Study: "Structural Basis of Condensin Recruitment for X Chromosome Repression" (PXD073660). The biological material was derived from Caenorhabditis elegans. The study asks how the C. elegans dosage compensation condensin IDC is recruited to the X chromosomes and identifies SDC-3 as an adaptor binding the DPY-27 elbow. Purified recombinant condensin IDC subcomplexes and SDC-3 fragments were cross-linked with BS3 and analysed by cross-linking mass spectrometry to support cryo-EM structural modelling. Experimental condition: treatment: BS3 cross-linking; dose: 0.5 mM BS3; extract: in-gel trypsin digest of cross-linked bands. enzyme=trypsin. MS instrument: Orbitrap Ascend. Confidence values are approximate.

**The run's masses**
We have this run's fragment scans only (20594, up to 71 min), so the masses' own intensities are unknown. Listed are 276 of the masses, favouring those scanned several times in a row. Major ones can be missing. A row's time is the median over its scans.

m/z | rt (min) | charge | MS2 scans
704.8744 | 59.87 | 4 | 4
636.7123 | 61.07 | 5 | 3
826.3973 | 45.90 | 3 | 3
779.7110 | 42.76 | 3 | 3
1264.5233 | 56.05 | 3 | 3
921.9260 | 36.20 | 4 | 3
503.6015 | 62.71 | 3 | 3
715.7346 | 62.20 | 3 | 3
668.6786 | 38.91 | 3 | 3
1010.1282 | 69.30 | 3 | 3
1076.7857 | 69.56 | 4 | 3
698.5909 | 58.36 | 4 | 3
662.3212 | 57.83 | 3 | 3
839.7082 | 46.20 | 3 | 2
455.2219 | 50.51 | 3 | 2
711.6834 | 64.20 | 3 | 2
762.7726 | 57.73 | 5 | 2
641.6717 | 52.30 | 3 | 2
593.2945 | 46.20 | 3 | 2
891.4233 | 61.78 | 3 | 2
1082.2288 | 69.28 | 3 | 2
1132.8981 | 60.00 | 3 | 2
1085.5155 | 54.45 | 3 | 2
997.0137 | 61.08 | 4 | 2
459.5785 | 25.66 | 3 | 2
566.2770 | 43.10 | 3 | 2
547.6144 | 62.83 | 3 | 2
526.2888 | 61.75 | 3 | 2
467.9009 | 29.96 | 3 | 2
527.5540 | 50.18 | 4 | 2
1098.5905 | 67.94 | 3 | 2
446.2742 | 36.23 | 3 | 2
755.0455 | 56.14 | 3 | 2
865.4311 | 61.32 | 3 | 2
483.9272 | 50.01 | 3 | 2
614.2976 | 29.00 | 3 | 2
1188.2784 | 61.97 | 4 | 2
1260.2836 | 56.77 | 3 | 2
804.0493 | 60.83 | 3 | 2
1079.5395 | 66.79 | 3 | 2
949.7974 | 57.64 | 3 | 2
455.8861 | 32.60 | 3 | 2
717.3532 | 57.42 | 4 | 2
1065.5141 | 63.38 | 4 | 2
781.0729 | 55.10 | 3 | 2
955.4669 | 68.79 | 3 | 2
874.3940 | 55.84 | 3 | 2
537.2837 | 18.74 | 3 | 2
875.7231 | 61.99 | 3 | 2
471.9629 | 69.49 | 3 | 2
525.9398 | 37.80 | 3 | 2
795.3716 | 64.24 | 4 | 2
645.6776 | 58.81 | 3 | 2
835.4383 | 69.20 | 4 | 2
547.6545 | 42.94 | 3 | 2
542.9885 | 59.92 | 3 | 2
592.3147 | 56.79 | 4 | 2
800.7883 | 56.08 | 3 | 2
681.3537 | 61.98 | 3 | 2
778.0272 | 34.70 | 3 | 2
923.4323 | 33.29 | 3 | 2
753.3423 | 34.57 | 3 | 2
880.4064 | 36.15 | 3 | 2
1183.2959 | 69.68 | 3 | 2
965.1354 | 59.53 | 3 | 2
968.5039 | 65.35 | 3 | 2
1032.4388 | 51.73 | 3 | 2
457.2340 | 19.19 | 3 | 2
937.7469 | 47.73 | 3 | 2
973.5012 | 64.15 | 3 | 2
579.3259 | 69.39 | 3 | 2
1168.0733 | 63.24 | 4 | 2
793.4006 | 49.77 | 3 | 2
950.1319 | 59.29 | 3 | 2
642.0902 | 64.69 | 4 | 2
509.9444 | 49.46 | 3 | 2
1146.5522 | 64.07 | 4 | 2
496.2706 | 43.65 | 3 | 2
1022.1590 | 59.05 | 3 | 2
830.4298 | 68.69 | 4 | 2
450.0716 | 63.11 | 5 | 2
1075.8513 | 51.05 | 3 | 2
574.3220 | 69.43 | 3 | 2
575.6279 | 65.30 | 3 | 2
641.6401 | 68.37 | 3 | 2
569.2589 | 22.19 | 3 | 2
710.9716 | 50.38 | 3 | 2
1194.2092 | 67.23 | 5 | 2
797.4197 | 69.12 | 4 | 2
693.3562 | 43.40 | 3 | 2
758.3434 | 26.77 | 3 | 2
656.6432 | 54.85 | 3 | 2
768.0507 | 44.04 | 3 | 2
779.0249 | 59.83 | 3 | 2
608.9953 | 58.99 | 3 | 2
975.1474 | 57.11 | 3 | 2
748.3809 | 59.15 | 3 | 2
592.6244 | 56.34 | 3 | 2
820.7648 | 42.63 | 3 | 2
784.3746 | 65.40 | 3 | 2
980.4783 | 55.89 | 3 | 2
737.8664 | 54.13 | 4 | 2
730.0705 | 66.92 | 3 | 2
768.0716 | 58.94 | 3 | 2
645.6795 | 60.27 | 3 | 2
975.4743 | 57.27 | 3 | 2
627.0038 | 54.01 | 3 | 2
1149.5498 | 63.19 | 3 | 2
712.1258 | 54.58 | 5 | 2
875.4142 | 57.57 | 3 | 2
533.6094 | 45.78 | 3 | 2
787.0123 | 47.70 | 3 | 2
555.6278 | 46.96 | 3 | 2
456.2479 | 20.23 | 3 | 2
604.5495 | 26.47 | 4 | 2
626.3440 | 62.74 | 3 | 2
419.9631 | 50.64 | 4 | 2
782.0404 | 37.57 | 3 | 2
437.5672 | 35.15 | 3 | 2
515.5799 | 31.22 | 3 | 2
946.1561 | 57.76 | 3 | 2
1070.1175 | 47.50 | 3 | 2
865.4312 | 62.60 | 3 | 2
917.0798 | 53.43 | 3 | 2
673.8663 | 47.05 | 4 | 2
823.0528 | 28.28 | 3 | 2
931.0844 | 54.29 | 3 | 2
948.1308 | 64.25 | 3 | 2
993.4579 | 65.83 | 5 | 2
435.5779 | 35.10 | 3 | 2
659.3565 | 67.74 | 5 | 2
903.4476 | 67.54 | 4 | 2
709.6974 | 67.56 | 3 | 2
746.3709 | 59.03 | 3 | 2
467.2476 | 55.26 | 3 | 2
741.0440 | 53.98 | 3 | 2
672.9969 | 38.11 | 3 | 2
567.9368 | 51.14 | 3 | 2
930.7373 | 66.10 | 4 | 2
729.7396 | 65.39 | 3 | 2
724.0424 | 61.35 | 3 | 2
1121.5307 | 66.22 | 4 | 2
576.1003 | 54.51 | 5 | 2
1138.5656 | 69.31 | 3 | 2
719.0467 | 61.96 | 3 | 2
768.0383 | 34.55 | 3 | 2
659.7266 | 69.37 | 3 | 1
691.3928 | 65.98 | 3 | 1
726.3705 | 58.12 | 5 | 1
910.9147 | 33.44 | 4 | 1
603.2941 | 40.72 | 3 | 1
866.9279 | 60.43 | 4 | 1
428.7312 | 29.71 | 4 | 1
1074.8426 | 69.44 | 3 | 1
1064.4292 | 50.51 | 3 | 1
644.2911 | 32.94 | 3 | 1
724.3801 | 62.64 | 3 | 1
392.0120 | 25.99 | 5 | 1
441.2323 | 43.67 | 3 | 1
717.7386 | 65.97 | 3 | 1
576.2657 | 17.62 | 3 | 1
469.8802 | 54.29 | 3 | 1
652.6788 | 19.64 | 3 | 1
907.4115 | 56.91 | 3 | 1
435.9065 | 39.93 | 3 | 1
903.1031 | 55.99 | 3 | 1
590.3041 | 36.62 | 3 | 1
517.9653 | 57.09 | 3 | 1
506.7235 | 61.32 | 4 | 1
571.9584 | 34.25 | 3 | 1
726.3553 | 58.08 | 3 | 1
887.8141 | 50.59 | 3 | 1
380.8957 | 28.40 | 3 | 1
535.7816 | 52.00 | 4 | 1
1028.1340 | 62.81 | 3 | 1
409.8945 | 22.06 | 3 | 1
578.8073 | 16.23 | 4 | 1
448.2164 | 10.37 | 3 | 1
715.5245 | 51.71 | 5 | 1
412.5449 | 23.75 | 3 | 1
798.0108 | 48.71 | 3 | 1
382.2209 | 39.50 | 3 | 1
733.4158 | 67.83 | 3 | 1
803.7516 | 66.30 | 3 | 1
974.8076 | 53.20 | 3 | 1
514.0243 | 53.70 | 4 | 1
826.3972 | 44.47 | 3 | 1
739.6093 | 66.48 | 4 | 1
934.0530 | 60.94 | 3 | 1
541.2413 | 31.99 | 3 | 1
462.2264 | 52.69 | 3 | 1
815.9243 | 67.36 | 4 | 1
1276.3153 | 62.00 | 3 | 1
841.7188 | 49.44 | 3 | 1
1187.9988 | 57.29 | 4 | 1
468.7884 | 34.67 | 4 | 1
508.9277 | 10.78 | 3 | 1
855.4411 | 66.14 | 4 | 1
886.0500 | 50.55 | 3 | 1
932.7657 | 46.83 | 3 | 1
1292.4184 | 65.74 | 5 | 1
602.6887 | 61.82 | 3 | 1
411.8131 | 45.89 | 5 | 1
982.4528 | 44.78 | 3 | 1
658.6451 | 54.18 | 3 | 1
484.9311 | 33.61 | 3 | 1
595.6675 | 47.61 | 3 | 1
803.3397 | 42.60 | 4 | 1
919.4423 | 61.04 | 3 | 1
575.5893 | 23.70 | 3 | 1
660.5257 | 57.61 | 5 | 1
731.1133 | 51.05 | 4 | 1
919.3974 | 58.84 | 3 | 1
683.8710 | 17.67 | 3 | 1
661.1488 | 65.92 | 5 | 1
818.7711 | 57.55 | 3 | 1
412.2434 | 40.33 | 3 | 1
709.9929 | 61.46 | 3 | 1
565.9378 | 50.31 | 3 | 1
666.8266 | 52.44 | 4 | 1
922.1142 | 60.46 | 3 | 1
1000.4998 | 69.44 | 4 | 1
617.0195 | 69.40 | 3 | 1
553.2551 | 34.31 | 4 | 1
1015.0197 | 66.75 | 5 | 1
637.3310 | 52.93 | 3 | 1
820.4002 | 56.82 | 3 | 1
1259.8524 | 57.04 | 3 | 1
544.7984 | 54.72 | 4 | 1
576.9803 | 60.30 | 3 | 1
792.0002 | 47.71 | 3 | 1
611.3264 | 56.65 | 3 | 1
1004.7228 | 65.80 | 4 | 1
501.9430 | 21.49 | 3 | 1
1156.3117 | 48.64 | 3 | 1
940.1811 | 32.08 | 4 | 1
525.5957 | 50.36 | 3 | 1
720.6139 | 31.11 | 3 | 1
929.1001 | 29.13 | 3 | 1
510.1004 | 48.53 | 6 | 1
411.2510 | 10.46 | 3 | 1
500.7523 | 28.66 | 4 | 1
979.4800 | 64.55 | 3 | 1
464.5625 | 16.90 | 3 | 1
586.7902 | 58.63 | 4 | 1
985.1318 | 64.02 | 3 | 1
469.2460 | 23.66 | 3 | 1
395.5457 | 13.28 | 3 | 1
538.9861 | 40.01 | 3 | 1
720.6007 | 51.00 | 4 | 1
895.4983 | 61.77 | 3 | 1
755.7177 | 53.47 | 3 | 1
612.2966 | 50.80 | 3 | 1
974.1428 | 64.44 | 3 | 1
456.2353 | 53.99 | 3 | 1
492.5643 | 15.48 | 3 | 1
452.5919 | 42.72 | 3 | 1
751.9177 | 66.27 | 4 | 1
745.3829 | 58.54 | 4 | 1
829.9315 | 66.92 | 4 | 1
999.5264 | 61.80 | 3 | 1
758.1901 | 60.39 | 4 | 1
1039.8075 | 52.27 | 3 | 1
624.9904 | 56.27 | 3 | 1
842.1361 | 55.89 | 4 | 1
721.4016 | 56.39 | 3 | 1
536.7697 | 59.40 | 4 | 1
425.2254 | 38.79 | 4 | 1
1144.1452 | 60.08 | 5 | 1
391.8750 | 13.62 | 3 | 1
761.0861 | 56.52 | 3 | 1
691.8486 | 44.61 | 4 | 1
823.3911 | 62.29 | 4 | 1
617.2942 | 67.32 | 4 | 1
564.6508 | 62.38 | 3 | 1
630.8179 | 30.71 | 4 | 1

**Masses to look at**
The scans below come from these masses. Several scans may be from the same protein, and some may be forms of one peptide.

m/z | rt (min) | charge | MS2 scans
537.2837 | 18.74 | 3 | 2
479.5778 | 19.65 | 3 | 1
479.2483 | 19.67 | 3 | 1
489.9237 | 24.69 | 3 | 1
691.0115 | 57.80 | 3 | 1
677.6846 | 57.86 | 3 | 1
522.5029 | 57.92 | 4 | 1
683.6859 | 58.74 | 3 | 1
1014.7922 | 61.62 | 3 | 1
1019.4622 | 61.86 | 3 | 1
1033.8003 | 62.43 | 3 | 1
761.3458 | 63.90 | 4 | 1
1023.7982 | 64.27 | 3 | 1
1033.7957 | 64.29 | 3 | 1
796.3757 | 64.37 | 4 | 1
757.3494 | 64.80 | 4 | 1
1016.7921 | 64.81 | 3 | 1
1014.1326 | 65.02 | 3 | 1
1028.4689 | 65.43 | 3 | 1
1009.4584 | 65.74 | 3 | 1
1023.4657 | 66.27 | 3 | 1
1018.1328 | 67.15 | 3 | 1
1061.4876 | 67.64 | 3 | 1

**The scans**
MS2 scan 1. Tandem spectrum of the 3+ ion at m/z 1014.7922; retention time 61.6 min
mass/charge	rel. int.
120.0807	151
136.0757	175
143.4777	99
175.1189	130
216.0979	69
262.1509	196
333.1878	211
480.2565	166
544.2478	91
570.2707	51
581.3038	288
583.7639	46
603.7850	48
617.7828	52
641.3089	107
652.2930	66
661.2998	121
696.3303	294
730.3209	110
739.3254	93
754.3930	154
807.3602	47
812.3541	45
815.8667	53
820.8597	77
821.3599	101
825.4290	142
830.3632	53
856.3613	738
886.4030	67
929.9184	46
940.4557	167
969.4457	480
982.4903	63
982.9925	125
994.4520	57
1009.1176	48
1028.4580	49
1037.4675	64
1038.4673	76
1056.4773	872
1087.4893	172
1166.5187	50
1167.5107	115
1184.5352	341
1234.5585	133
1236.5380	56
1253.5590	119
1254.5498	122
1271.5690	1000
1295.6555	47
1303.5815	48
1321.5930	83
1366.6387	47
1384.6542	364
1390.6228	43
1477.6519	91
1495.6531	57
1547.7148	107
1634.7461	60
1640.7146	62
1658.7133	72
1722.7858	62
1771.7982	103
Candidate: MSTLHALADM(ox)FSSSYLSQSLC(cam)DTFASR, 0.99
From: Condensin complex subunit 1 (dpy-28, Q9U2M1)
Ion assignments:
- 120.08: imm. F
- 136.08: imm. Y
- 175.12: y1
- 216.10: internal SQ
- 262.15: y2
- 333.19: y3
- 480.26: y4
- 544.25: b10++
- 570.27: b5
- 581.30: y5
- 583.76: y10-H2O++
- 617.78: b11++
- 641.31: b6
- 652.29: b12-H2O++
- 661.30: b12++
- 696.33: y6
- 739.33: b14-H2O++
- 754.39: b7
- 820.86: b15-H2O++
- 821.36: b15-H2O++ iso1
- 825.43: b8
- 856.36: y7
- 886.40: b16++
- 929.92: b17++
- 940.46: b9
- 969.45: y8
- 1009.12: precursor-NH3+++
- 1028.46: b19-H2O++
- 1037.47: b19++
- 1038.47: y9-H2O
- 1056.48: y9
- 1087.49: b10
- 1166.52: y10-H2O
- 1167.51: y10-NH3
- 1184.54: y10
- 1234.56: b11
- 1253.56: y11-H2O
- 1254.55: y11-NH3
- 1271.57: y11
- 1303.58: b12-H2O
- 1321.59: b12
- 1366.64: y12-H2O
- 1384.65: y12
- 1390.62: b13-H2O
- 1477.65: b14-H2O
- 1495.65: b14
- 1547.71: y13
- 1634.75: y14
- 1640.71: b15-H2O
- 1658.71: b15
- 1771.80: b16

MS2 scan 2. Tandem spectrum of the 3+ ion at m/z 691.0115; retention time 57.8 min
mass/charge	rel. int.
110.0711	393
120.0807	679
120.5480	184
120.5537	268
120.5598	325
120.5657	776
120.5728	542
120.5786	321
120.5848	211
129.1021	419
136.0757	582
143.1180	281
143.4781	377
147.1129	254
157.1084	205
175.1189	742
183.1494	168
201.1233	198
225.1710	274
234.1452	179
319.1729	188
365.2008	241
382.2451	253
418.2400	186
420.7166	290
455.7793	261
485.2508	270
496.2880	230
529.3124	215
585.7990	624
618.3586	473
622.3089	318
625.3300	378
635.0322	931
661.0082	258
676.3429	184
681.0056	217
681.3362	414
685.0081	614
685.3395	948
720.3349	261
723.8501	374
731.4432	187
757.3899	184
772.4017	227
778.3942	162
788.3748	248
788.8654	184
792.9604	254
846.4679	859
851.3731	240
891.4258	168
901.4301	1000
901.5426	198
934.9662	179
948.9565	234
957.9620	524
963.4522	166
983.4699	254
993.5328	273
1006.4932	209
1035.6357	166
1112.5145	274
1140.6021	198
Candidate: RIPEEFESC(cam)GLLSIVGSR + a sodium ion in place of a proton (+21.982 Da) (site open), 0.90
From: Condensin complex subunit 1 (dpy-28, Q9U2M1)
Ion assignments:
- 120.08: imm. F
- 157.11: y1-H2O
- 175.12: y1
- 319.17: y3
- 418.24: y4
- 496.29: b4
- 618.36: y6
- 625.33: b5
- 685.01: precursor-H2O+++
- 685.34: precursor-NH3+++
- 723.85: y13++
- 731.44: y7
- 772.40: b6
- 788.37: y14++
- 901.43: y16++
- 901.54: y9
- 948.96: b17++
- 957.96: y17++

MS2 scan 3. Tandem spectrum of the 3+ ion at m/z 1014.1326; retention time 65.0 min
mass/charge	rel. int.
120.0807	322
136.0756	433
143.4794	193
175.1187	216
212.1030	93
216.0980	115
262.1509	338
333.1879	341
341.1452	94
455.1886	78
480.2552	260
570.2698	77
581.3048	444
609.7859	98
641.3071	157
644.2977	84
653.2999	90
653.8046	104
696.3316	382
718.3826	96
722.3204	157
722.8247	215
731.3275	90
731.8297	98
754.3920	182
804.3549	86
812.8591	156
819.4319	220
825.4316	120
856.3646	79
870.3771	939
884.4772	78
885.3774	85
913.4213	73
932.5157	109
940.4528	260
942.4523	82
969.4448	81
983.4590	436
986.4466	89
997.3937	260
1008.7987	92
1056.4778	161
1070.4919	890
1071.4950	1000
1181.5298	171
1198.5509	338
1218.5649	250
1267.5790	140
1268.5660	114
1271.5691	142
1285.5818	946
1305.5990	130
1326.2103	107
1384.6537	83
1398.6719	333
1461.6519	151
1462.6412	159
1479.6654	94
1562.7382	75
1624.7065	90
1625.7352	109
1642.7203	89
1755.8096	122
Compared with scan 1, this peptide measures about 1.98 Da lighter. Shared peaks include that scan's b8, b9, y1, y2, y3, y4, y5 and y6.
Candidate: MSTLHALADMFSSSYLSQSLC(pam)DTFASR, 0.90
From: Condensin complex subunit 1 (dpy-28, Q9U2M1)
Ion assignments:
- 120.08: imm. F
- 136.08: imm. Y
- 175.12: y1
- 216.10: internal SQ
- 262.15: y2
- 333.19: y3
- 480.26: y4
- 570.27: b5
- 581.30: y5
- 609.79: b11++
- 641.31: b6
- 644.30: b12-H2O++
- 653.30: b12++
- 653.80: b12++ iso1
- 696.33: y6
- 731.33: b14-H2O++
- 731.83: b14-H2O++ iso1
- 754.39: b7
- 812.86: b15-H2O++
- 825.43: b8
- 870.38: y7
- 940.45: b9
- 983.46: y8
- 1070.49: y9
- 1071.50: b10
- 1181.53: y10-NH3
- 1198.55: y10
- 1218.56: b11
- 1267.58: y11-H2O
- 1268.57: y11-NH3
- 1285.58: y11
- 1305.60: b12
- 1398.67: y12
- 1461.65: b14-H2O
- 1479.67: b14
- 1624.71: b15-H2O
- 1642.72: b15
- 1755.81: b16

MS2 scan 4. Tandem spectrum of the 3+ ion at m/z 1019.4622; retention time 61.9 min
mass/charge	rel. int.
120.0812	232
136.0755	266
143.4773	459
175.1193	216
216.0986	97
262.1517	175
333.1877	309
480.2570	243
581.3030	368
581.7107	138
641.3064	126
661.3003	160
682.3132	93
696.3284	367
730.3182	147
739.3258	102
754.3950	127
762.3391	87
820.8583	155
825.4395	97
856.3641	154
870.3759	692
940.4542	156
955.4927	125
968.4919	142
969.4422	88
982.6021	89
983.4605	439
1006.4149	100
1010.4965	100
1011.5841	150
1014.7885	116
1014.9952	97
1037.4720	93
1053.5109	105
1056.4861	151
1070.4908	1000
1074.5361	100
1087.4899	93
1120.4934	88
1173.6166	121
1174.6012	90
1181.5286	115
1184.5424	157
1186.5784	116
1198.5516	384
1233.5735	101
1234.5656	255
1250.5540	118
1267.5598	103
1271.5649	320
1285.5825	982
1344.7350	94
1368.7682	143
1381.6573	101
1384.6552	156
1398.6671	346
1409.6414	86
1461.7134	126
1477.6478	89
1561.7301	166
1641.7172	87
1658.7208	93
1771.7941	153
Against scan 1, this peptide measures about 14.01 Da heavier. Shared peaks include scan 1's b16, b19++, y1, y2, y3, y4, y5 and y6. Moved by the same mass: that scan's y7 to 870.38, y8 to 983.46, y9 to 1070.49, y10 to 1198.55, y11 to 1285.58.
Candidate: MSTLHALADM(ox)FSSSYLSQSLC(pam)DTFASR, 0.90
From: Condensin complex subunit 1 (dpy-28, Q9U2M1)
Ion assignments:
- 120.08: imm. F
- 136.08: imm. Y
- 175.12: y1
- 216.10: internal SQ
- 262.15: y2
- 333.19: y3
- 480.26: y4
- 581.30: y5
- 641.31: b6
- 661.30: b12++
- 696.33: y6
- 739.33: b14-H2O++
- 754.40: b7
- 820.86: b15-H2O++
- 870.38: y7
- 940.45: b9
- 983.46: y8
- 1037.47: b19++
- 1070.49: y9
- 1087.49: b10
- 1181.53: y10-NH3
- 1198.55: y10
- 1234.57: b11
- 1267.56: y11-H2O
- 1285.58: y11
- 1398.67: y12
- 1477.65: b14-H2O
- 1561.73: y13
- 1658.72: b15
- 1771.79: b16

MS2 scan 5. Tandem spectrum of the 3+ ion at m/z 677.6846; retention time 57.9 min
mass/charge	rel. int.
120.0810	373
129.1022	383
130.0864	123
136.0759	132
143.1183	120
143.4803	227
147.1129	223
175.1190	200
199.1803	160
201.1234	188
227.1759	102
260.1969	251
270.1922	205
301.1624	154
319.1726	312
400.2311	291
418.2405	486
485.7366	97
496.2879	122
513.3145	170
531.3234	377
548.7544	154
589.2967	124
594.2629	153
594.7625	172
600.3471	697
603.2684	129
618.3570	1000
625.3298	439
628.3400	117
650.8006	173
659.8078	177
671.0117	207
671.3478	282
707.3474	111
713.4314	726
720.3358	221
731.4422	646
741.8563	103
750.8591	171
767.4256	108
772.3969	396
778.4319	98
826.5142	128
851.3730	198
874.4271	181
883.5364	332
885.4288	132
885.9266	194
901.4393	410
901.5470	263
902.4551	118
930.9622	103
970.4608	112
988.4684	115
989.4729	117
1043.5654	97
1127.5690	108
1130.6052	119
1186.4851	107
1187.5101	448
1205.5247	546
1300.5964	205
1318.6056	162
Relative to scan 2, the neutral mass is about 39.98 Da lighter. The peaks in common include scan 2's b4, b5, b6, y1, y3 and y4.
Candidate: RIPEEFESC(cam)GLLS(-h2o)IVGSR, 0.70
From: Condensin complex subunit 1 (dpy-28, Q9U2M1), if the peptide is right
Ion assignments:
- 120.08: imm. F
- 175.12: y1
- 199.18: internal LL-CO
- 227.18: internal LL
- 270.19: b2
- 301.16: y3-H2O
- 319.17: y3
- 400.23: y4-H2O
- 418.24: y4
- 485.74: b8-H2O++
- 496.29: b4
- 513.31: y5-H2O
- 531.32: y5
- 594.26: b10-H2O++
- 594.76: b10-H2O++ iso1
- 600.35: y6
- 603.27: b10++
- 625.33: b5
- 650.80: b11-H2O++
- 659.81: b11++
- 707.35: b12-H2O++
- 713.43: y7
- 741.86: b13-H2O++
- 750.86: b13++
- 772.40: b6
- 826.51: y8
- 883.54: y9
- 901.44: b7
- 970.46: b8-H2O
- 988.47: b8
- 989.47: b8 iso1
- 1043.57: y10
- 1130.61: y11
- 1187.51: b10-H2O
- 1205.52: b10
- 1300.60: b11-H2O
- 1318.61: b11

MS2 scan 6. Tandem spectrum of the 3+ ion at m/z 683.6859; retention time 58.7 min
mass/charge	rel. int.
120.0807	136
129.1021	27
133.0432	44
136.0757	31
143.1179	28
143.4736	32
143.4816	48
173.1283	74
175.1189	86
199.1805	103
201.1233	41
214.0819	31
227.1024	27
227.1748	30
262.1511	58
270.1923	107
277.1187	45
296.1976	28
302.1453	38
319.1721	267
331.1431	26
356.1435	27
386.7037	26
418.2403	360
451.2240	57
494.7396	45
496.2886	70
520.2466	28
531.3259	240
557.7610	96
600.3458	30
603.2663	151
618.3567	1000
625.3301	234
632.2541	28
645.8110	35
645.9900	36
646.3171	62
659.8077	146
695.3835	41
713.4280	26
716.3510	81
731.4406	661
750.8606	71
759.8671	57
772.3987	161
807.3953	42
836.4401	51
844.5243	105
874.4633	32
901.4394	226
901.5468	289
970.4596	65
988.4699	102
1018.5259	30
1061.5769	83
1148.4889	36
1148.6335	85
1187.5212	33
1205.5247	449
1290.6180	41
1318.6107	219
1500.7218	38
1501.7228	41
Compared with scan 2, the neutral mass is about 21.98 Da lighter. The peaks in common include that scan's b5, b6, y1, y3, y4, y6, y7 and y9.
Candidate: RIPEEFESC(cam)GLLSIVGSR, 0.99
From: Condensin complex subunit 1 (dpy-28, Q9U2M1)
Ion assignments:
- 120.08: imm. F
- 133.04: imm. C(cam)
- 173.13: internal LS-CO
- 175.12: y1
- 199.18: internal LL-CO
- 201.12: internal LS
- 227.10: internal PE
- 227.17: internal LL
- 262.15: y2
- 270.19: b2
- 277.12: internal EF
- 302.15: y3-NH3
- 319.17: y3
- 331.14: internal C(cam)GL
- 356.14: internal PEE
- 386.70: b6++
- 418.24: y4
- 451.22: b7++
- 494.74: b8++
- 496.29: b4
- 531.33: y5
- 600.35: y6-H2O
- 603.27: b10++
- 618.36: y6
- 625.33: b5
- 632.25: internal PEEFE
- 659.81: b11++
- 713.43: y7-H2O
- 716.35: b12++
- 731.44: y7
- 750.86: b13-H2O++
- 759.87: b13++
- 772.40: b6
- 807.40: b14-H2O++
- 844.52: y8
- 901.44: b7
- 901.55: y9
- 970.46: b8-H2O
- 988.47: b8
- 1061.58: y10
- 1187.52: b10-H2O
- 1205.52: b10
- 1290.62: a11
- 1318.61: b11
- 1500.72: b13-H2O
- 1501.72: b13-H2O iso1

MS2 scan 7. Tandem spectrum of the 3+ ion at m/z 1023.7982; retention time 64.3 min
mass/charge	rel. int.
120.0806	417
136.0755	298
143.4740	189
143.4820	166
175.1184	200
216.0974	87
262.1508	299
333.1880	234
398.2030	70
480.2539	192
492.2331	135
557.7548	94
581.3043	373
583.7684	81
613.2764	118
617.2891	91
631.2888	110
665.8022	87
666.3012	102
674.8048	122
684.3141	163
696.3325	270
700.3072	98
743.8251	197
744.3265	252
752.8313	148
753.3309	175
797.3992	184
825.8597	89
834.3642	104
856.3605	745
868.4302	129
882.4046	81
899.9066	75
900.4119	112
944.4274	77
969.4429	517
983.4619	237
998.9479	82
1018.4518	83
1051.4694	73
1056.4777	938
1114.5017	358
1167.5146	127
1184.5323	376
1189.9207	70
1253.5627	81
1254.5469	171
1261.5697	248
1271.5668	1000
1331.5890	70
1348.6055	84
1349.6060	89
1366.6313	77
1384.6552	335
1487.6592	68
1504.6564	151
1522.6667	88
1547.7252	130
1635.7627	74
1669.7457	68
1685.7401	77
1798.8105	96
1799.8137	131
Candidate: no confident match

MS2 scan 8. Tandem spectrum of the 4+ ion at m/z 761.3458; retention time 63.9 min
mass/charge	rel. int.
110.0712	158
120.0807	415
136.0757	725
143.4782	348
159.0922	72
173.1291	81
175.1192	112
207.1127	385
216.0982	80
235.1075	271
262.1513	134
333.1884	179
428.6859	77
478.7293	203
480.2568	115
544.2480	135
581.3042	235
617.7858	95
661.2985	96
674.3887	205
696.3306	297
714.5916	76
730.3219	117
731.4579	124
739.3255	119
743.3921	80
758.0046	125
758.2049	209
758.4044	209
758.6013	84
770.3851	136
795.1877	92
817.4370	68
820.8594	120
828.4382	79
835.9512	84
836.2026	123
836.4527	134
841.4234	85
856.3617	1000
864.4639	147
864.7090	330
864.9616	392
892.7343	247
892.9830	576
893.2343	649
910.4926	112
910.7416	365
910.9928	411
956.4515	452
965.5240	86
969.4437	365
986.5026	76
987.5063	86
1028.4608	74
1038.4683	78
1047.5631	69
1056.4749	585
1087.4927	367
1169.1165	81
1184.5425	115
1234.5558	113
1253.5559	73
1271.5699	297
The same neutral mass as scan 1, in a different charge state, but 2 min later. A modification may sit on another residue here, which would move the fragments between the two sites. The peaks in common include that scan's y4, y5, y6, y7, y8, y9, y10 and y11.
Candidate: M(ox)STLHALADMFSSSYLSQSLC(cam)DTFASR, 0.98
From: Condensin complex subunit 1 (dpy-28, Q9U2M1)
Ion assignments:
- 110.07: imm. H
- 120.08: imm. F
- 136.08: imm. Y
- 175.12: y1
- 207.11: internal FS-CO
- 216.10: internal SQ
- 235.11: internal FS
- 262.15: y2
- 333.19: y3
- 428.69: y7++
- 478.73: b9++
- 480.26: y4
- 544.25: b10++
- 581.30: y5
- 617.79: b11++
- 661.30: b12++
- 696.33: y6
- 739.33: b14-H2O++
- 770.39: b7
- 820.86: b15-H2O++
- 841.42: b8
- 856.36: y7
- 956.45: b9
- 969.44: y8
- 1028.46: b19-H2O++
- 1038.47: y9-H2O
- 1056.47: y9
- 1087.49: b10
- 1184.54: y10
- 1234.56: b11
- 1253.56: y11-H2O
- 1271.57: y11

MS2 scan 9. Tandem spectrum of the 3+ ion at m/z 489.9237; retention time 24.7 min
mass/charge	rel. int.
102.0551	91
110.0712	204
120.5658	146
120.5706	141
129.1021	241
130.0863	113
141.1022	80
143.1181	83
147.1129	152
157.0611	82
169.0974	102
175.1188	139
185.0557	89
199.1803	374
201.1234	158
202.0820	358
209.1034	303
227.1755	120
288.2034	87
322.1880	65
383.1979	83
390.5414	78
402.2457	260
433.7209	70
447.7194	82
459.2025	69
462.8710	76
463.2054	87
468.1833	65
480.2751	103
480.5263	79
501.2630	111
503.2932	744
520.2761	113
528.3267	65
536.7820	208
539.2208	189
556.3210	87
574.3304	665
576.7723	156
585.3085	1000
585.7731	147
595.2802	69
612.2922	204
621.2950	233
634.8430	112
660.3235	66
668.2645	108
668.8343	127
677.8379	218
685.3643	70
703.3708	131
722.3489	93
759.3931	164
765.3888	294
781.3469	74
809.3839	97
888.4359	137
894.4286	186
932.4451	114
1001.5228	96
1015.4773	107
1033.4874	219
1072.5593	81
Candidate: LLAHTNDEATNVR(me), 0.45
From: Condensin complex subunit 1 (dpy-28, Q9U2M1), if the peptide is right
Ion assignments:
- 102.06: imm. E
- 110.07: imm. H
- 199.18: a2
- 209.10: internal AH
- 227.18: b2
- 288.20: y2
- 322.19: internal LAH
- 383.20: b7++
- 402.25: y3
- 447.72: b8++
- 468.18: internal HTND
- 503.29: y4
- 556.32: y5-H2O
- 574.33: y5
- 576.77: y10-H2O++
- 585.77: y10++
- 612.29: y11-H2O++
- 621.30: y11++
- 668.83: y12-H2O++
- 677.84: y12++
- 685.36: y6-H2O
- 703.37: y6
- 765.39: b7
- 894.43: b8
- 932.45: y8
- 1015.48: y9-H2O
- 1033.49: y9

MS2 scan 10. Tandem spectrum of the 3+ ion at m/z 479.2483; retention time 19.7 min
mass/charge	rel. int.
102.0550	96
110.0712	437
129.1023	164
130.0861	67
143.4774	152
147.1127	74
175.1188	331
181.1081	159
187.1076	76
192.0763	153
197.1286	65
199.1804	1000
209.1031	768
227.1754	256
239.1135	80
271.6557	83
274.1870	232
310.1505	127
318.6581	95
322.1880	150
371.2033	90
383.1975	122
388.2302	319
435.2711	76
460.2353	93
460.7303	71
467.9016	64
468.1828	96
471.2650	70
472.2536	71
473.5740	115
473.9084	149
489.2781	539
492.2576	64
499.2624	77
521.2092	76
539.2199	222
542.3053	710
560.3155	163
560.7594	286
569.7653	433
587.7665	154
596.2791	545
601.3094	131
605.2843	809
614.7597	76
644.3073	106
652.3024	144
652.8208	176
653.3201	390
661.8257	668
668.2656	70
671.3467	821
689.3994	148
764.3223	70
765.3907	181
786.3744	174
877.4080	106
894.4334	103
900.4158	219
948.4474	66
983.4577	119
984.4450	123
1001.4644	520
Candidate: LLAHTNDE(-h2o)ATNVR, 0.45; alternatively LLAHTNDEAT(-h2o)NVR, 0.15
From: Condensin complex subunit 1 (dpy-28, Q9U2M1), if the peptide is right
Ion assignments for the leading candidate:
- 110.07: imm. H
- 175.12: y1
- 181.11: internal AH-CO
- 199.18: a2
- 209.10: internal AH
- 227.18: b2
- 239.11: internal HT
- 271.66: y5-H2O++
- 274.19: y2
- 310.15: internal AHT
- 322.19: internal LAH
- 371.20: y3-NH3
- 383.20: b7++
- 388.23: y3
- 435.27: b4
- 468.18: internal HTND
- 471.27: y4-H2O
- 472.25: y4-NH3
- 473.57: precursor-NH3+++
- 473.91: precursor-NH3+++ iso1
- 489.28: y4
- 542.31: y5-H2O
- 560.32: y5
- 560.76: y10-H2O++
- 569.77: y10++
- 596.28: y11-H2O++
- 605.28: y11++
- 652.82: y12-H2O++
- 661.83: y12++
- 671.35: y6
- 765.39: b7
- 786.37: y7
- 900.42: y8
- 983.46: y9-H2O
- 984.45: y9-NH3
- 1001.46: y9

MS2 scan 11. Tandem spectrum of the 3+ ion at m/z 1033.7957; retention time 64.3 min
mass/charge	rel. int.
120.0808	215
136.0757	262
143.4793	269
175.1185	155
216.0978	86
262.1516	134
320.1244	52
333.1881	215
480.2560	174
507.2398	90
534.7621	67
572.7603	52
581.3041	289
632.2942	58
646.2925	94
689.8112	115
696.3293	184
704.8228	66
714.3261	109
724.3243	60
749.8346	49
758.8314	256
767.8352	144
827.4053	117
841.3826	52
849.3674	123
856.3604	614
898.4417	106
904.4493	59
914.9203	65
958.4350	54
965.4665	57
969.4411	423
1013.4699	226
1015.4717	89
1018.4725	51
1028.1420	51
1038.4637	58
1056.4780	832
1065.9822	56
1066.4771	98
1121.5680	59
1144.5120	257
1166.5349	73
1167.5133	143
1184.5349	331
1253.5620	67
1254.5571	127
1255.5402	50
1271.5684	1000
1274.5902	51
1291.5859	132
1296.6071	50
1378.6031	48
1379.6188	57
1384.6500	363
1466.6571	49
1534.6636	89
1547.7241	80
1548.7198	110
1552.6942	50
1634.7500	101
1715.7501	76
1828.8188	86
Relative to scan 1, the neutral mass is about 57.01 Da heavier. The peaks in common include that scan's y7, y8, y9, y10, y11, y12, y13 and y14. Shifted by that mass, divided by the ion's charge: that scan's b10 to 1144.51, b10++ to 572.76, b11 to 1291.59, b11++ to 646.29, b12 to 1378.60.
Candidate: M(ox)STLH(cam)ALADMFSSSYLSQSLC(cam)DTFASR, 0.65
From: Condensin complex subunit 1 (dpy-28, Q9U2M1), if the peptide is right
Ion assignments:
- 120.08: imm. F
- 136.08: imm. Y
- 175.12: y1
- 216.10: internal SQ
- 262.15: y2
- 333.19: y3
- 480.26: y4
- 507.24: b9++
- 572.76: b10++
- 581.30: y5
- 646.29: b11++
- 689.81: b12++
- 696.33: y6
- 714.33: b6
- 724.32: b13-H2O++
- 767.84: b14-H2O++
- 827.41: b7
- 849.37: b15-H2O++
- 856.36: y7
- 898.44: b8
- 914.92: b16++
- 958.44: b17++
- 969.44: y8
- 1013.47: b9
- 1038.46: y9-H2O
- 1056.48: y9
- 1065.98: b19++
- 1066.48: b19++ iso1
- 1144.51: b10
- 1166.53: y10-H2O
- 1167.51: y10-NH3
- 1184.53: y10
- 1253.56: y11-H2O
- 1254.56: y11-NH3
- 1271.57: y11
- 1291.59: b11
- 1378.60: b12
- 1384.65: y12
- 1534.66: b14-H2O
- 1547.72: y13
- 1548.72: y13 iso1
- 1552.69: b14
- 1634.75: y14
- 1715.75: b15
- 1828.82: b16

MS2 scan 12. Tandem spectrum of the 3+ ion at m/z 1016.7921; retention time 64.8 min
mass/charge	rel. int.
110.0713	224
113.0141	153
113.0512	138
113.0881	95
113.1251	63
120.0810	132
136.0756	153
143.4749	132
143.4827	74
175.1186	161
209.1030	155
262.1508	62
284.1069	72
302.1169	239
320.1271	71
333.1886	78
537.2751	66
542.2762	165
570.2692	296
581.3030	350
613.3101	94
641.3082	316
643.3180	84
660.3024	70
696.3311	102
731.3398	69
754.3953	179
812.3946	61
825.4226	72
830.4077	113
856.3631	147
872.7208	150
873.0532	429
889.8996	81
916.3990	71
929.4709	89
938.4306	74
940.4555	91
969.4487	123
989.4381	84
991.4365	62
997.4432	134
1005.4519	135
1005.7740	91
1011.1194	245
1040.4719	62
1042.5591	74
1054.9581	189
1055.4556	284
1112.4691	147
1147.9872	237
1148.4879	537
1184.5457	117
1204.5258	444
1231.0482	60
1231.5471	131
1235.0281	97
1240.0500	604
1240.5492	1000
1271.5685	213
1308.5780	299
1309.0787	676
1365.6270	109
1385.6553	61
Candidate: no peptide assigned

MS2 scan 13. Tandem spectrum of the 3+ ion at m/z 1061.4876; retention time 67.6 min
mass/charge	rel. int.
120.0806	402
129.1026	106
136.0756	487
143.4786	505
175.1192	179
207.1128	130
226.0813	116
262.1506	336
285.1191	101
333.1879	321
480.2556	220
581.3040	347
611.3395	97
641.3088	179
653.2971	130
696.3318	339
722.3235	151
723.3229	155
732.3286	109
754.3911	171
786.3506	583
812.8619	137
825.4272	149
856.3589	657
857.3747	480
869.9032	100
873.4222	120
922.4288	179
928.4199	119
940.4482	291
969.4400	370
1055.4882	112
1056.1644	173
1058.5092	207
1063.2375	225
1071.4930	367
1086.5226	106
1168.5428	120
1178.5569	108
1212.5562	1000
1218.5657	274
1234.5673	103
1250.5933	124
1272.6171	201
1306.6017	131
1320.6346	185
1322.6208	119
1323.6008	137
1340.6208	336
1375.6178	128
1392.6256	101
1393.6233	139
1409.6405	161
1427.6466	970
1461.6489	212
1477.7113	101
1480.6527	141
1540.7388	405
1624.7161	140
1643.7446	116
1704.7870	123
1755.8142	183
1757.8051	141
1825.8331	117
Relative to scan 1, the neutral mass is about 140.09 Da heavier. Shared peaks include that scan's b6, b7, b8, b9 and y1.
Candidate: MSTLHALADMFSSSYLSQSLC(cam)DTFASRR, 0.90
From: Condensin complex subunit 1 (dpy-28, Q9U2M1)
Ion assignments:
- 120.08: imm. F
- 136.08: imm. Y
- 175.12: y1
- 641.31: b6
- 653.30: b12++
- 754.39: b7
- 812.86: b15-H2O++
- 825.43: b8
- 922.43: b9-H2O
- 940.45: b9
- 1055.49: precursor-H2O+++
- 1071.49: b10
- 1212.56: y10
- 1218.57: b11
- 1322.62: y11-H2O
- 1323.60: y11-NH3
- 1340.62: y11
- 1375.62: y24++
- 1392.63: b13
- 1393.62: b13 iso1
- 1409.64: y12-H2O
- 1427.65: y12
- 1461.65: b14-H2O
- 1540.74: y13
- 1624.72: b15-H2O
- 1755.81: b16

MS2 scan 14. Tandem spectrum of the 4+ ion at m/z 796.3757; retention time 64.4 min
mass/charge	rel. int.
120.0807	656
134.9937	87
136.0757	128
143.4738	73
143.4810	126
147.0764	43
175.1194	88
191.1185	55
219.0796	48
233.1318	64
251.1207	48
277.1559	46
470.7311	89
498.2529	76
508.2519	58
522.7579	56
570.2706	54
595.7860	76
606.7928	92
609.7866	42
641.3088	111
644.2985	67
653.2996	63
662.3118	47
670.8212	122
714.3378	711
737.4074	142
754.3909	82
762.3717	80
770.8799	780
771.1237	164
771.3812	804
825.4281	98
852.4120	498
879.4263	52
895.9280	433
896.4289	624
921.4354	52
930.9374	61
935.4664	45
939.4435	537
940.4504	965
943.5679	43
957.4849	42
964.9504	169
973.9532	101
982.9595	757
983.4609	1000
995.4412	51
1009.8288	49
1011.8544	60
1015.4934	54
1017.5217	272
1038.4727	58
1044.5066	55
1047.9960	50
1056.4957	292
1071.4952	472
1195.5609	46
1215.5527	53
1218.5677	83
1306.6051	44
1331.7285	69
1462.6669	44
Same neutral mass as scan 13, at another charge, but 3 min earlier. The peaks in common include scan 13's b6, b7, b8, b9, b10, b11, b12++ and y1.
Candidate: MSTLHALADMFSSSYLSQSLC(cam)DTFASRR, 0.99
From: Condensin complex subunit 1 (dpy-28, Q9U2M1)
Ion assignments:
- 120.08: imm. F
- 136.08: imm. Y
- 175.12: y1
- 219.08: b2
- 277.16: internal YL
- 470.73: b9++
- 570.27: b5
- 606.79: y10++
- 609.79: b11++
- 641.31: b6
- 644.30: b12-H2O++
- 653.30: b12++
- 662.31: y11-NH3++
- 670.82: y11++
- 714.34: y12++
- 737.41: y6
- 754.39: b7
- 762.37: y13-NH3++
- 770.88: y13++
- 771.38: y13++ iso1
- 825.43: b8
- 852.41: y14++
- 895.93: y15++
- 896.43: y15++ iso1
- 930.94: y16-NH3++
- 939.44: y16++
- 940.45: b9
- 973.95: y17-H2O++
- 982.96: y17++
- 983.46: y17++ iso1
- 995.44: y8-NH3
- 1056.50: y18++
- 1071.50: b10
- 1195.56: y10-NH3
- 1218.57: b11

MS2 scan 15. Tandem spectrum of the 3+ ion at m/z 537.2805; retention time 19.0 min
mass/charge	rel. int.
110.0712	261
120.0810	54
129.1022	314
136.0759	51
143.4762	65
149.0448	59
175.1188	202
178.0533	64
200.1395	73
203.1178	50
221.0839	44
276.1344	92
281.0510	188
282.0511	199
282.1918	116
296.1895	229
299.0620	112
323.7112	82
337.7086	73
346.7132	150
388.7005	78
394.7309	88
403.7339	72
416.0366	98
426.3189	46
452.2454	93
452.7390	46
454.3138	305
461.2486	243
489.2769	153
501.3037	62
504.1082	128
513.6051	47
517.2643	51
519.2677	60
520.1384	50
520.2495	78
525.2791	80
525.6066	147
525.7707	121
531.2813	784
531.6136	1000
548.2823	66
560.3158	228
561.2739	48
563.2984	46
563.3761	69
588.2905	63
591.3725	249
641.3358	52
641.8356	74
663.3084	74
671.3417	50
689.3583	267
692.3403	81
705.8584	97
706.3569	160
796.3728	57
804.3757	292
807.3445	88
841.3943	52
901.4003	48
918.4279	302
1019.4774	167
Candidate: RLLAHTNDEATNVR, 0.90
From: Condensin complex subunit 1 (dpy-28, Q9U2M1)
Ion assignments:
- 110.07: imm. H
- 175.12: y1
- 296.19: b5++
- 337.71: b6-H2O++
- 346.71: b6++
- 394.73: b7-H2O++
- 403.73: b7++
- 426.32: a4
- 452.25: b8-H2O++
- 452.74: b8-NH3++
- 454.31: b4
- 461.25: b8++
- 489.28: y4
- 525.77: b9++
- 531.28: precursor-H2O+++
- 531.61: precursor-NH3+++
- 560.32: y5
- 563.38: a5
- 591.37: b5
- 671.34: y6-H2O
- 689.36: y6
- 901.40: y8-NH3
- 918.43: y8
- 1019.48: y9

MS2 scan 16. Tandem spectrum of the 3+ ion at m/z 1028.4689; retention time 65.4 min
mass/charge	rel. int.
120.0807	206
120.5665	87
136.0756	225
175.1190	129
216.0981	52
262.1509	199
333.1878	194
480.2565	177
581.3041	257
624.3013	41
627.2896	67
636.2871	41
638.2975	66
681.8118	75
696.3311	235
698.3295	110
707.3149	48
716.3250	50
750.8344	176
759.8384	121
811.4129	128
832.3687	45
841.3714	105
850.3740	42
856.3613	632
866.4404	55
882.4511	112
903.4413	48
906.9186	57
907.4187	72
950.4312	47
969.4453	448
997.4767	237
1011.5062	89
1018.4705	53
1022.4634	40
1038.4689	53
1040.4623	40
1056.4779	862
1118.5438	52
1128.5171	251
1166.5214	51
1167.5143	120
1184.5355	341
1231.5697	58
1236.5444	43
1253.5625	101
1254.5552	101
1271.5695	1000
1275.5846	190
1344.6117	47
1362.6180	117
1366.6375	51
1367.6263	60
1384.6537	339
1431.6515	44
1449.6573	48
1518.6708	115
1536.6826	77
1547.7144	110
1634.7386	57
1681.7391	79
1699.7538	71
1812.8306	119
Against scan 1, this peptide measures about 41.03 Da heavier. Recurring here: that scan's y7, y8, y9, y10, y11, y12, y13 and y14. Moved by the same mass, divided by the ion's charge: that scan's b10 to 1128.52, b11 to 1275.58, b11++ to 638.30, b12 to 1362.62, b12++ to 681.81.
Candidate: MSTLH(cam)ALADMFSSSYLSQSLC(cam)DTFASR, 0.65; alternatively M(cam)STLHALADMFSSSYLSQSLC(cam)DTFASR, 0.05
From: Condensin complex subunit 1 (dpy-28, Q9U2M1), if the peptide is right
Ion assignments for the leading candidate:
- 120.08: imm. F
- 136.08: imm. Y
- 175.12: y1
- 216.10: internal SQ
- 262.15: y2
- 333.19: y3
- 480.26: y4
- 581.30: y5
- 627.29: b5
- 636.29: y11++
- 638.30: b11++
- 681.81: b12++
- 696.33: y6
- 698.33: b6
- 716.33: b13-H2O++
- 759.84: b14-H2O++
- 811.41: b7
- 841.37: b15-H2O++
- 850.37: b15++
- 856.36: y7
- 882.45: b8
- 906.92: b16++
- 907.42: b16++ iso1
- 950.43: b17++
- 969.45: y8
- 997.48: b9
- 1022.46: precursor-H2O+++
- 1038.47: y9-H2O
- 1056.48: y9
- 1128.52: b10
- 1166.52: y10-H2O
- 1167.51: y10-NH3
- 1184.54: y10
- 1253.56: y11-H2O
- 1254.56: y11-H2O iso1
- 1271.57: y11
- 1275.58: b11
- 1344.61: b12-H2O
- 1362.62: b12
- 1366.64: y12-H2O
- 1367.63: y12-NH3
- 1384.65: y12
- 1431.65: b13-H2O
- 1449.66: b13
- 1518.67: b14-H2O
- 1536.68: b14
- 1547.71: y13
- 1634.74: y14
- 1681.74: b15-H2O
- 1699.75: b15
- 1812.83: b16

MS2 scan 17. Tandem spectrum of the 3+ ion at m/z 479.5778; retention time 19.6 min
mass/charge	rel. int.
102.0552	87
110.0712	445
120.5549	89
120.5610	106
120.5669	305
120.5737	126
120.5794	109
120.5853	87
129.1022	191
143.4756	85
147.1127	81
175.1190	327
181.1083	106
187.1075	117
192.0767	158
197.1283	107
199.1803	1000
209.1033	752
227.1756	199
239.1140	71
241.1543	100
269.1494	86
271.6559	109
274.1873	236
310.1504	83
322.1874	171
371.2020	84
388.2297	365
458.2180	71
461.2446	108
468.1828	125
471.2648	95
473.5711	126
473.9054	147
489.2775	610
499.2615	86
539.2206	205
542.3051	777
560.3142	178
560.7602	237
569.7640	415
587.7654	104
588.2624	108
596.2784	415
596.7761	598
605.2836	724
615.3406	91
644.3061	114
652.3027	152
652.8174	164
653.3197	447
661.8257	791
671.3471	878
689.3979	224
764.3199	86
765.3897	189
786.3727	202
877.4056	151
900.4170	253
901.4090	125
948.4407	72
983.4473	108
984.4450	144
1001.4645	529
Relative to scan 15, this peptide measures about 173.11 Da lighter. Recurring here: scan 15's y1, y4 and y5.
Candidate: LLAHTN(-nh3)DEATNVR, 0.70
From: Condensin complex subunit 1 (dpy-28, Q9U2M1), if the peptide is right
Ion assignments:
- 102.06: imm. E
- 110.07: imm. H
- 175.12: y1
- 181.11: internal AH-CO
- 199.18: a2
- 209.10: internal AH
- 227.18: b2
- 239.11: internal HT
- 271.66: y5-H2O++
- 274.19: y2
- 310.15: internal AHT
- 322.19: internal LAH
- 371.20: y3-NH3
- 388.23: y3
- 471.26: y4-H2O
- 473.57: precursor-H2O+++
- 473.91: precursor-NH3+++
- 489.28: y4
- 542.31: y5-H2O
- 560.31: y5
- 596.78: y11-H2O++
- 671.35: y6-H2O
- 786.37: y7-H2O
- 877.41: b8
- 901.41: y8
- 948.44: b9
- 984.45: y9-H2O

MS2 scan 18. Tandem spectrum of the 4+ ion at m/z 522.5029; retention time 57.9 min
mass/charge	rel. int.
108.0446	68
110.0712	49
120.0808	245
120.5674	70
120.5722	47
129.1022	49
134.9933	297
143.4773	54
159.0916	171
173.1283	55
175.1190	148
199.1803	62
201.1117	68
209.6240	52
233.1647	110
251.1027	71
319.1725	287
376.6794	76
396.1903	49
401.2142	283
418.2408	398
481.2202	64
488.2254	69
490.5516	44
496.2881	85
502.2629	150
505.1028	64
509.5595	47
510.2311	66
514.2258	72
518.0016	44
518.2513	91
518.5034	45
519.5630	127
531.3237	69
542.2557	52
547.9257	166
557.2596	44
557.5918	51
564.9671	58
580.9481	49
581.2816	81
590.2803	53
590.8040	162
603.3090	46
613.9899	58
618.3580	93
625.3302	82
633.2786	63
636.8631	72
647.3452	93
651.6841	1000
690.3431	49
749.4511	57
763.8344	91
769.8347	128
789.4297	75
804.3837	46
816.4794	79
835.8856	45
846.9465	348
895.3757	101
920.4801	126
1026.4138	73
Candidate: RIPEEFESC(cam)GLLSIVGSR plus a calcium ion in place of two protons (+37.947 Da), site not determined, 0.40
From: Condensin complex subunit 1 (dpy-28, Q9U2M1), if the peptide is right
Ion assignments:
- 120.08: imm. F
- 175.12: y1
- 201.11: y4-NH3++
- 209.62: y4++
- 319.17: y3
- 401.21: y4-NH3
- 418.24: y4
- 496.29: b4
- 518.00: precursor-H2O++++
- 518.25: precursor-NH3++++
- 518.50: precursor-NH3++++ iso1
- 531.32: y5
- 618.36: y6
- 625.33: b5
- 769.83: b13-H2O++
- 1026.41: b8

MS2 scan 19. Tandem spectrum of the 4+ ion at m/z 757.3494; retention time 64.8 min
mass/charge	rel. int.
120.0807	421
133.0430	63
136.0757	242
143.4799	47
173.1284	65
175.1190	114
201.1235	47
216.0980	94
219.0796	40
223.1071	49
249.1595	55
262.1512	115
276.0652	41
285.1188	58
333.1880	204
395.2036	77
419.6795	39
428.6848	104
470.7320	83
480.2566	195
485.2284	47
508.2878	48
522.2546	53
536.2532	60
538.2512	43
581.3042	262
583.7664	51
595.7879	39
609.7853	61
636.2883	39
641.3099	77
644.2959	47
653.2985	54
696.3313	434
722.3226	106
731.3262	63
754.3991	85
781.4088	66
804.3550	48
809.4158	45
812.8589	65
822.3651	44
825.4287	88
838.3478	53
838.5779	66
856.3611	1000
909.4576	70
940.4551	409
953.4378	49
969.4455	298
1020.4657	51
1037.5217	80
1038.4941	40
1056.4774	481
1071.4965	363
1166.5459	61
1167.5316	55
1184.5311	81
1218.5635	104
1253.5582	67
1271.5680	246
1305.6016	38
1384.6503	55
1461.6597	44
Against scan 3, this peptide measures about 14.01 Da lighter. Recurring here: scan 3's b12, b12++, y1, y2, y3, y4, y5 and y6. Shifted by that mass: that scan's y7 to 856.36, y8 to 969.45, y9 to 1056.48, y10 to 1184.53, y11 to 1271.57.
Candidate: MSTLHALADMFSSSYLSQSLC(cam)DTFASR, 0.99
From: Condensin complex subunit 1 (dpy-28, Q9U2M1)
Ion assignments:
- 120.08: imm. F
- 133.04: imm. C(cam)
- 136.08: imm. Y
- 173.13: internal LS-CO
- 175.12: y1
- 201.12: internal LS
- 216.10: internal SQ
- 219.08: b2
- 262.15: y2
- 276.07: internal C(cam)D
- 333.19: y3
- 419.68: y7-H2O++
- 428.68: y7++
- 470.73: b9++
- 480.26: y4
- 485.23: y8++
- 536.25: b10++
- 581.30: y5
- 583.77: y10-H2O++
- 609.79: b11++
- 636.29: y11++
- 641.31: b6
- 644.30: b12-H2O++
- 653.30: b12++
- 696.33: y6
- 731.33: b14-H2O++
- 754.40: b7
- 812.86: b15-H2O++
- 825.43: b8
- 838.35: y7-H2O
- 856.36: y7
- 940.46: b9
- 969.45: y8
- 1020.47: b19-H2O++
- 1056.48: y9
- 1071.50: b10
- 1184.53: y10
- 1218.56: b11
- 1253.56: y11-H2O
- 1271.57: y11
- 1305.60: b12
- 1384.65: y12
- 1461.66: b14-H2O

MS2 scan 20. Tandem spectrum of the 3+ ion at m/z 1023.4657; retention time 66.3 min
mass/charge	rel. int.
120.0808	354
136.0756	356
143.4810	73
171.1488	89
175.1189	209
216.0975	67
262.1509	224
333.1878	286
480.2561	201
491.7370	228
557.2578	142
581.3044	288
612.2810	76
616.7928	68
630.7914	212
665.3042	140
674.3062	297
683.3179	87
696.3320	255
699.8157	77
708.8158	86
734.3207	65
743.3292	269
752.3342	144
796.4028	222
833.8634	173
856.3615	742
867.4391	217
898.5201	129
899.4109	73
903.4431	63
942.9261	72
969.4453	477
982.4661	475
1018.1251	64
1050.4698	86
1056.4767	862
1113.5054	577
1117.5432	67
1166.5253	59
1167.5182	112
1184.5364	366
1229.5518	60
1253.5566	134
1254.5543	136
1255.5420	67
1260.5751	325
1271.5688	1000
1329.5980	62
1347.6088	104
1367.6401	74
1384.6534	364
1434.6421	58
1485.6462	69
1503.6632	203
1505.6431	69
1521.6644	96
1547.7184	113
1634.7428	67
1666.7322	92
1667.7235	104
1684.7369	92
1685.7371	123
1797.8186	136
Candidate: no reliable match

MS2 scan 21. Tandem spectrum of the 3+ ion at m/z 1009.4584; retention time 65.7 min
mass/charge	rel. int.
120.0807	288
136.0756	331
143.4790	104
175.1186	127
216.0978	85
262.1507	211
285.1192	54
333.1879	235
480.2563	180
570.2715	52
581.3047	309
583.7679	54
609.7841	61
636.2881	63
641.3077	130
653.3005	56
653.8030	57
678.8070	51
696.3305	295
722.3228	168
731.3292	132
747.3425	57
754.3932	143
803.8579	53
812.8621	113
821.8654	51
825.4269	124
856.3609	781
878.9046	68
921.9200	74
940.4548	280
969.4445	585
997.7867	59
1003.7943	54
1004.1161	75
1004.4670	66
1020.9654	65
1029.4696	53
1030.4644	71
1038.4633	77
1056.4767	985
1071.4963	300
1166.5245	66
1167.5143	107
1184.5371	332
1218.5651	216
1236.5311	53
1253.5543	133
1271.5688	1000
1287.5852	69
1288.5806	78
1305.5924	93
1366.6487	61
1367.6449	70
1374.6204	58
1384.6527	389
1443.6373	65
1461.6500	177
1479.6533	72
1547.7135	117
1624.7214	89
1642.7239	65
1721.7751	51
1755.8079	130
The same neutral mass as scan 19, in a different charge state. The peaks in common include scan 19's y6, y7, y8, y9, y10, y11, y11++ and y12.
Candidate: MSTLHALADMFSSSYLSQSLC(cam)DTFASR, 0.99
From: Condensin complex subunit 1 (dpy-28, Q9U2M1)
Ion assignments:
- 120.08: imm. F
- 136.08: imm. Y
- 175.12: y1
- 216.10: internal SQ
- 262.15: y2
- 333.19: y3
- 480.26: y4
- 570.27: b5
- 581.30: y5
- 583.77: y10-H2O++
- 609.78: b11++
- 636.29: y11++
- 641.31: b6
- 653.30: b12++
- 653.80: b12++ iso1
- 696.33: y6
- 731.33: b14-H2O++
- 754.39: b7
- 812.86: b15-H2O++
- 821.87: b15++
- 825.43: b8
- 856.36: y7
- 921.92: b17++
- 940.45: b9
- 969.44: y8
- 1003.79: precursor-NH3+++
- 1029.47: b19++
- 1038.46: y9-H2O
- 1056.48: y9
- 1071.50: b10
- 1166.52: y10-H2O
- 1167.51: y10-NH3
- 1184.54: y10
- 1218.57: b11
- 1253.55: y11-H2O
- 1271.57: y11
- 1287.59: b12-H2O
- 1288.58: y23-H2O++
- 1305.59: b12
- 1366.65: y12-H2O
- 1367.64: y12-H2O iso1
- 1374.62: b13-H2O
- 1384.65: y12
- 1461.65: b14-H2O
- 1479.65: b14
- 1547.71: y13
- 1624.72: b15-H2O
- 1642.72: b15
- 1721.78: y15
- 1755.81: b16

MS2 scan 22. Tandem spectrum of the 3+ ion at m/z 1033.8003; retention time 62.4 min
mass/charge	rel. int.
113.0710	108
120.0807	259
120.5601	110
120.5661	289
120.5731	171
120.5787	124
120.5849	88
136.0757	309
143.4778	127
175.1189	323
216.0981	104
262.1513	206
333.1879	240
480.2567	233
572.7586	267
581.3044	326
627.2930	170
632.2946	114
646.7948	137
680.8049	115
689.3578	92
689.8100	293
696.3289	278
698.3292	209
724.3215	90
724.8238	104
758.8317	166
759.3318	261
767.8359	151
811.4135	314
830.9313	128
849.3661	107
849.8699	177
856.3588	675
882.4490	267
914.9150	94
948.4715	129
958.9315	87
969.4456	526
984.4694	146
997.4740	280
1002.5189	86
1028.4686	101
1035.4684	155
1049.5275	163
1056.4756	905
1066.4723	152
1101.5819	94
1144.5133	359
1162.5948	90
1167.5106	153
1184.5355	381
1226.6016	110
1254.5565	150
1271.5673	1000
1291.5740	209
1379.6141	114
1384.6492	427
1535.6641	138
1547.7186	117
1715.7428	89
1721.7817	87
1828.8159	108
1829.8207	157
Compared with scan 1, this peptide measures about 57.02 Da heavier. The peaks in common include that scan's y6, y7, y8, y9, y10, y11, y12 and y13. Moved by the same mass: scan 1's b5 to 627.29, b6 to 698.33, b7 to 811.41, b8 to 882.45, b9 to 997.47.
Candidate: MSTLH(cam)ALADM(ox)FSSSYLSQSLC(cam)DTFASR, 0.55; alternatively (cam)-MSTLHALADM(ox)FSSSYLSQSLC(cam)DTFASR, 0.10
From: Condensin complex subunit 1 (dpy-28, Q9U2M1), if the peptide is right
Ion assignments for the leading candidate:
- 120.08: imm. F
- 136.08: imm. Y
- 175.12: y1
- 216.10: internal SQ
- 262.15: y2
- 333.19: y3
- 480.26: y4
- 572.76: b10++
- 581.30: y5
- 627.29: b5
- 680.80: b12-H2O++
- 689.81: b12++
- 696.33: y6
- 698.33: b6
- 724.32: b13-H2O++
- 724.82: b13-H2O++ iso1
- 767.84: b14-H2O++
- 811.41: b7
- 849.37: b15-H2O++
- 849.87: b15-H2O++ iso1
- 856.36: y7
- 882.45: b8
- 914.92: b16++
- 969.45: y8
- 997.47: b9
- 1056.48: y9
- 1144.51: b10
- 1167.51: y10-NH3
- 1184.54: y10
- 1271.57: y11
- 1291.57: b11
- 1384.65: y12
- 1547.72: y13
- 1715.74: b15
- 1721.78: y15
- 1828.82: b16
- 1829.82: b16 iso1

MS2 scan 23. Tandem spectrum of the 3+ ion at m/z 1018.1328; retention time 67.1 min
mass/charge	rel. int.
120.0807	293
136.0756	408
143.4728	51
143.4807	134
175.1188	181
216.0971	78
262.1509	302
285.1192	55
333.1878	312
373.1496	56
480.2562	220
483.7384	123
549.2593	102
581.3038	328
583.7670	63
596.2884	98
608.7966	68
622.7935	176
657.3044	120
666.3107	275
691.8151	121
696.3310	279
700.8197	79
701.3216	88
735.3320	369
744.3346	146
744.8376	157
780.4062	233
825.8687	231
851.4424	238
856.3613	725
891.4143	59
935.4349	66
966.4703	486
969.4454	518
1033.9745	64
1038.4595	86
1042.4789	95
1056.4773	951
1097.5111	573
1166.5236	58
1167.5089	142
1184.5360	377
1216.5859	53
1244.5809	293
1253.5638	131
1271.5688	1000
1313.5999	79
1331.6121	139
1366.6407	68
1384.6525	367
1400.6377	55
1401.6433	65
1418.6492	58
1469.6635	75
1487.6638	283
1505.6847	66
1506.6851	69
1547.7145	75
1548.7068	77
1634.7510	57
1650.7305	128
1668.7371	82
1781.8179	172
Candidate: no confident match

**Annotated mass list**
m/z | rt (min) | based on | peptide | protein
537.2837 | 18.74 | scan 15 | RLLAHTNDEATNVR | dpy-28
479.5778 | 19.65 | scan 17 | LLAHTN(-nh3)DEATNVR (uncertain) | dpy-28, if the peptide is right
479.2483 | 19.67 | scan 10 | LLAHTNDE(-h2o)ATNVR (only a guess) | dpy-28, if the peptide is right
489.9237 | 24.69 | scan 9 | LLAHTNDEATNVR(me) (only a guess) | dpy-28, if the peptide is right
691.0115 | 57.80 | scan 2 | RIPEEFESC(cam)GLLSIVGSR + a sodium ion in place of a proton (+21.982 Da) (site open) | dpy-28
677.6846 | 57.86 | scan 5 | RIPEEFESC(cam)GLLS(-h2o)IVGSR (uncertain) | dpy-28, if the peptide is right
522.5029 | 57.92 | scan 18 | RIPEEFESC(cam)GLLSIVGSR with a calcium ion in place of two protons (+37.947 Da); the site is not settled (only a guess) | dpy-28, if the peptide is right
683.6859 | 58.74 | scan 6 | RIPEEFESC(cam)GLLSIVGSR | dpy-28
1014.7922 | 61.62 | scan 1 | MSTLHALADM(ox)FSSSYLSQSLC(cam)DTFASR | dpy-28
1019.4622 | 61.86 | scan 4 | MSTLHALADM(ox)FSSSYLSQSLC(pam)DTFASR | dpy-28
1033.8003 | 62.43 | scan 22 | MSTLH(cam)ALADM(ox)FSSSYLSQSLC(cam)DTFASR (uncertain) | dpy-28, if the peptide is right
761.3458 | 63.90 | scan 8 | M(ox)STLHALADMFSSSYLSQSLC(cam)DTFASR | dpy-28
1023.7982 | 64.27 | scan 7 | unassigned | -
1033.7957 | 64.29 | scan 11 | M(ox)STLH(cam)ALADMFSSSYLSQSLC(cam)DTFASR (uncertain) | dpy-28, if the peptide is right
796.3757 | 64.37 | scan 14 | MSTLHALADMFSSSYLSQSLC(cam)DTFASRR | dpy-28
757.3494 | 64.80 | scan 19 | MSTLHALADMFSSSYLSQSLC(cam)DTFASR | dpy-28
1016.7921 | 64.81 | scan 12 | unassigned | -
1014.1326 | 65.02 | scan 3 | MSTLHALADMFSSSYLSQSLC(pam)DTFASR | dpy-28
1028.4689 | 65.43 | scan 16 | MSTLH(cam)ALADMFSSSYLSQSLC(cam)DTFASR (uncertain) | dpy-28, if the peptide is right
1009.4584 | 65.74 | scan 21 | MSTLHALADMFSSSYLSQSLC(cam)DTFASR | dpy-28
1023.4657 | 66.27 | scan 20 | unassigned | -
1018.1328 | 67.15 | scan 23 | unassigned | -
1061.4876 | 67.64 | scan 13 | MSTLHALADMFSSSYLSQSLC(cam)DTFASRR | dpy-28

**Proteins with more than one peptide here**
- Scans 1, 2, 3, 4, 6, 8, 13, 14, 15, 19 and 21: 4 peptides of Condensin complex subunit 1 (dpy-28, Q9U2M1). These scans cover residues 396-423, 432-445 and 460-477 of its 1499 residues. Scans 5, 9, 10, 11, 16, 17, 18 and 22 may belong here too.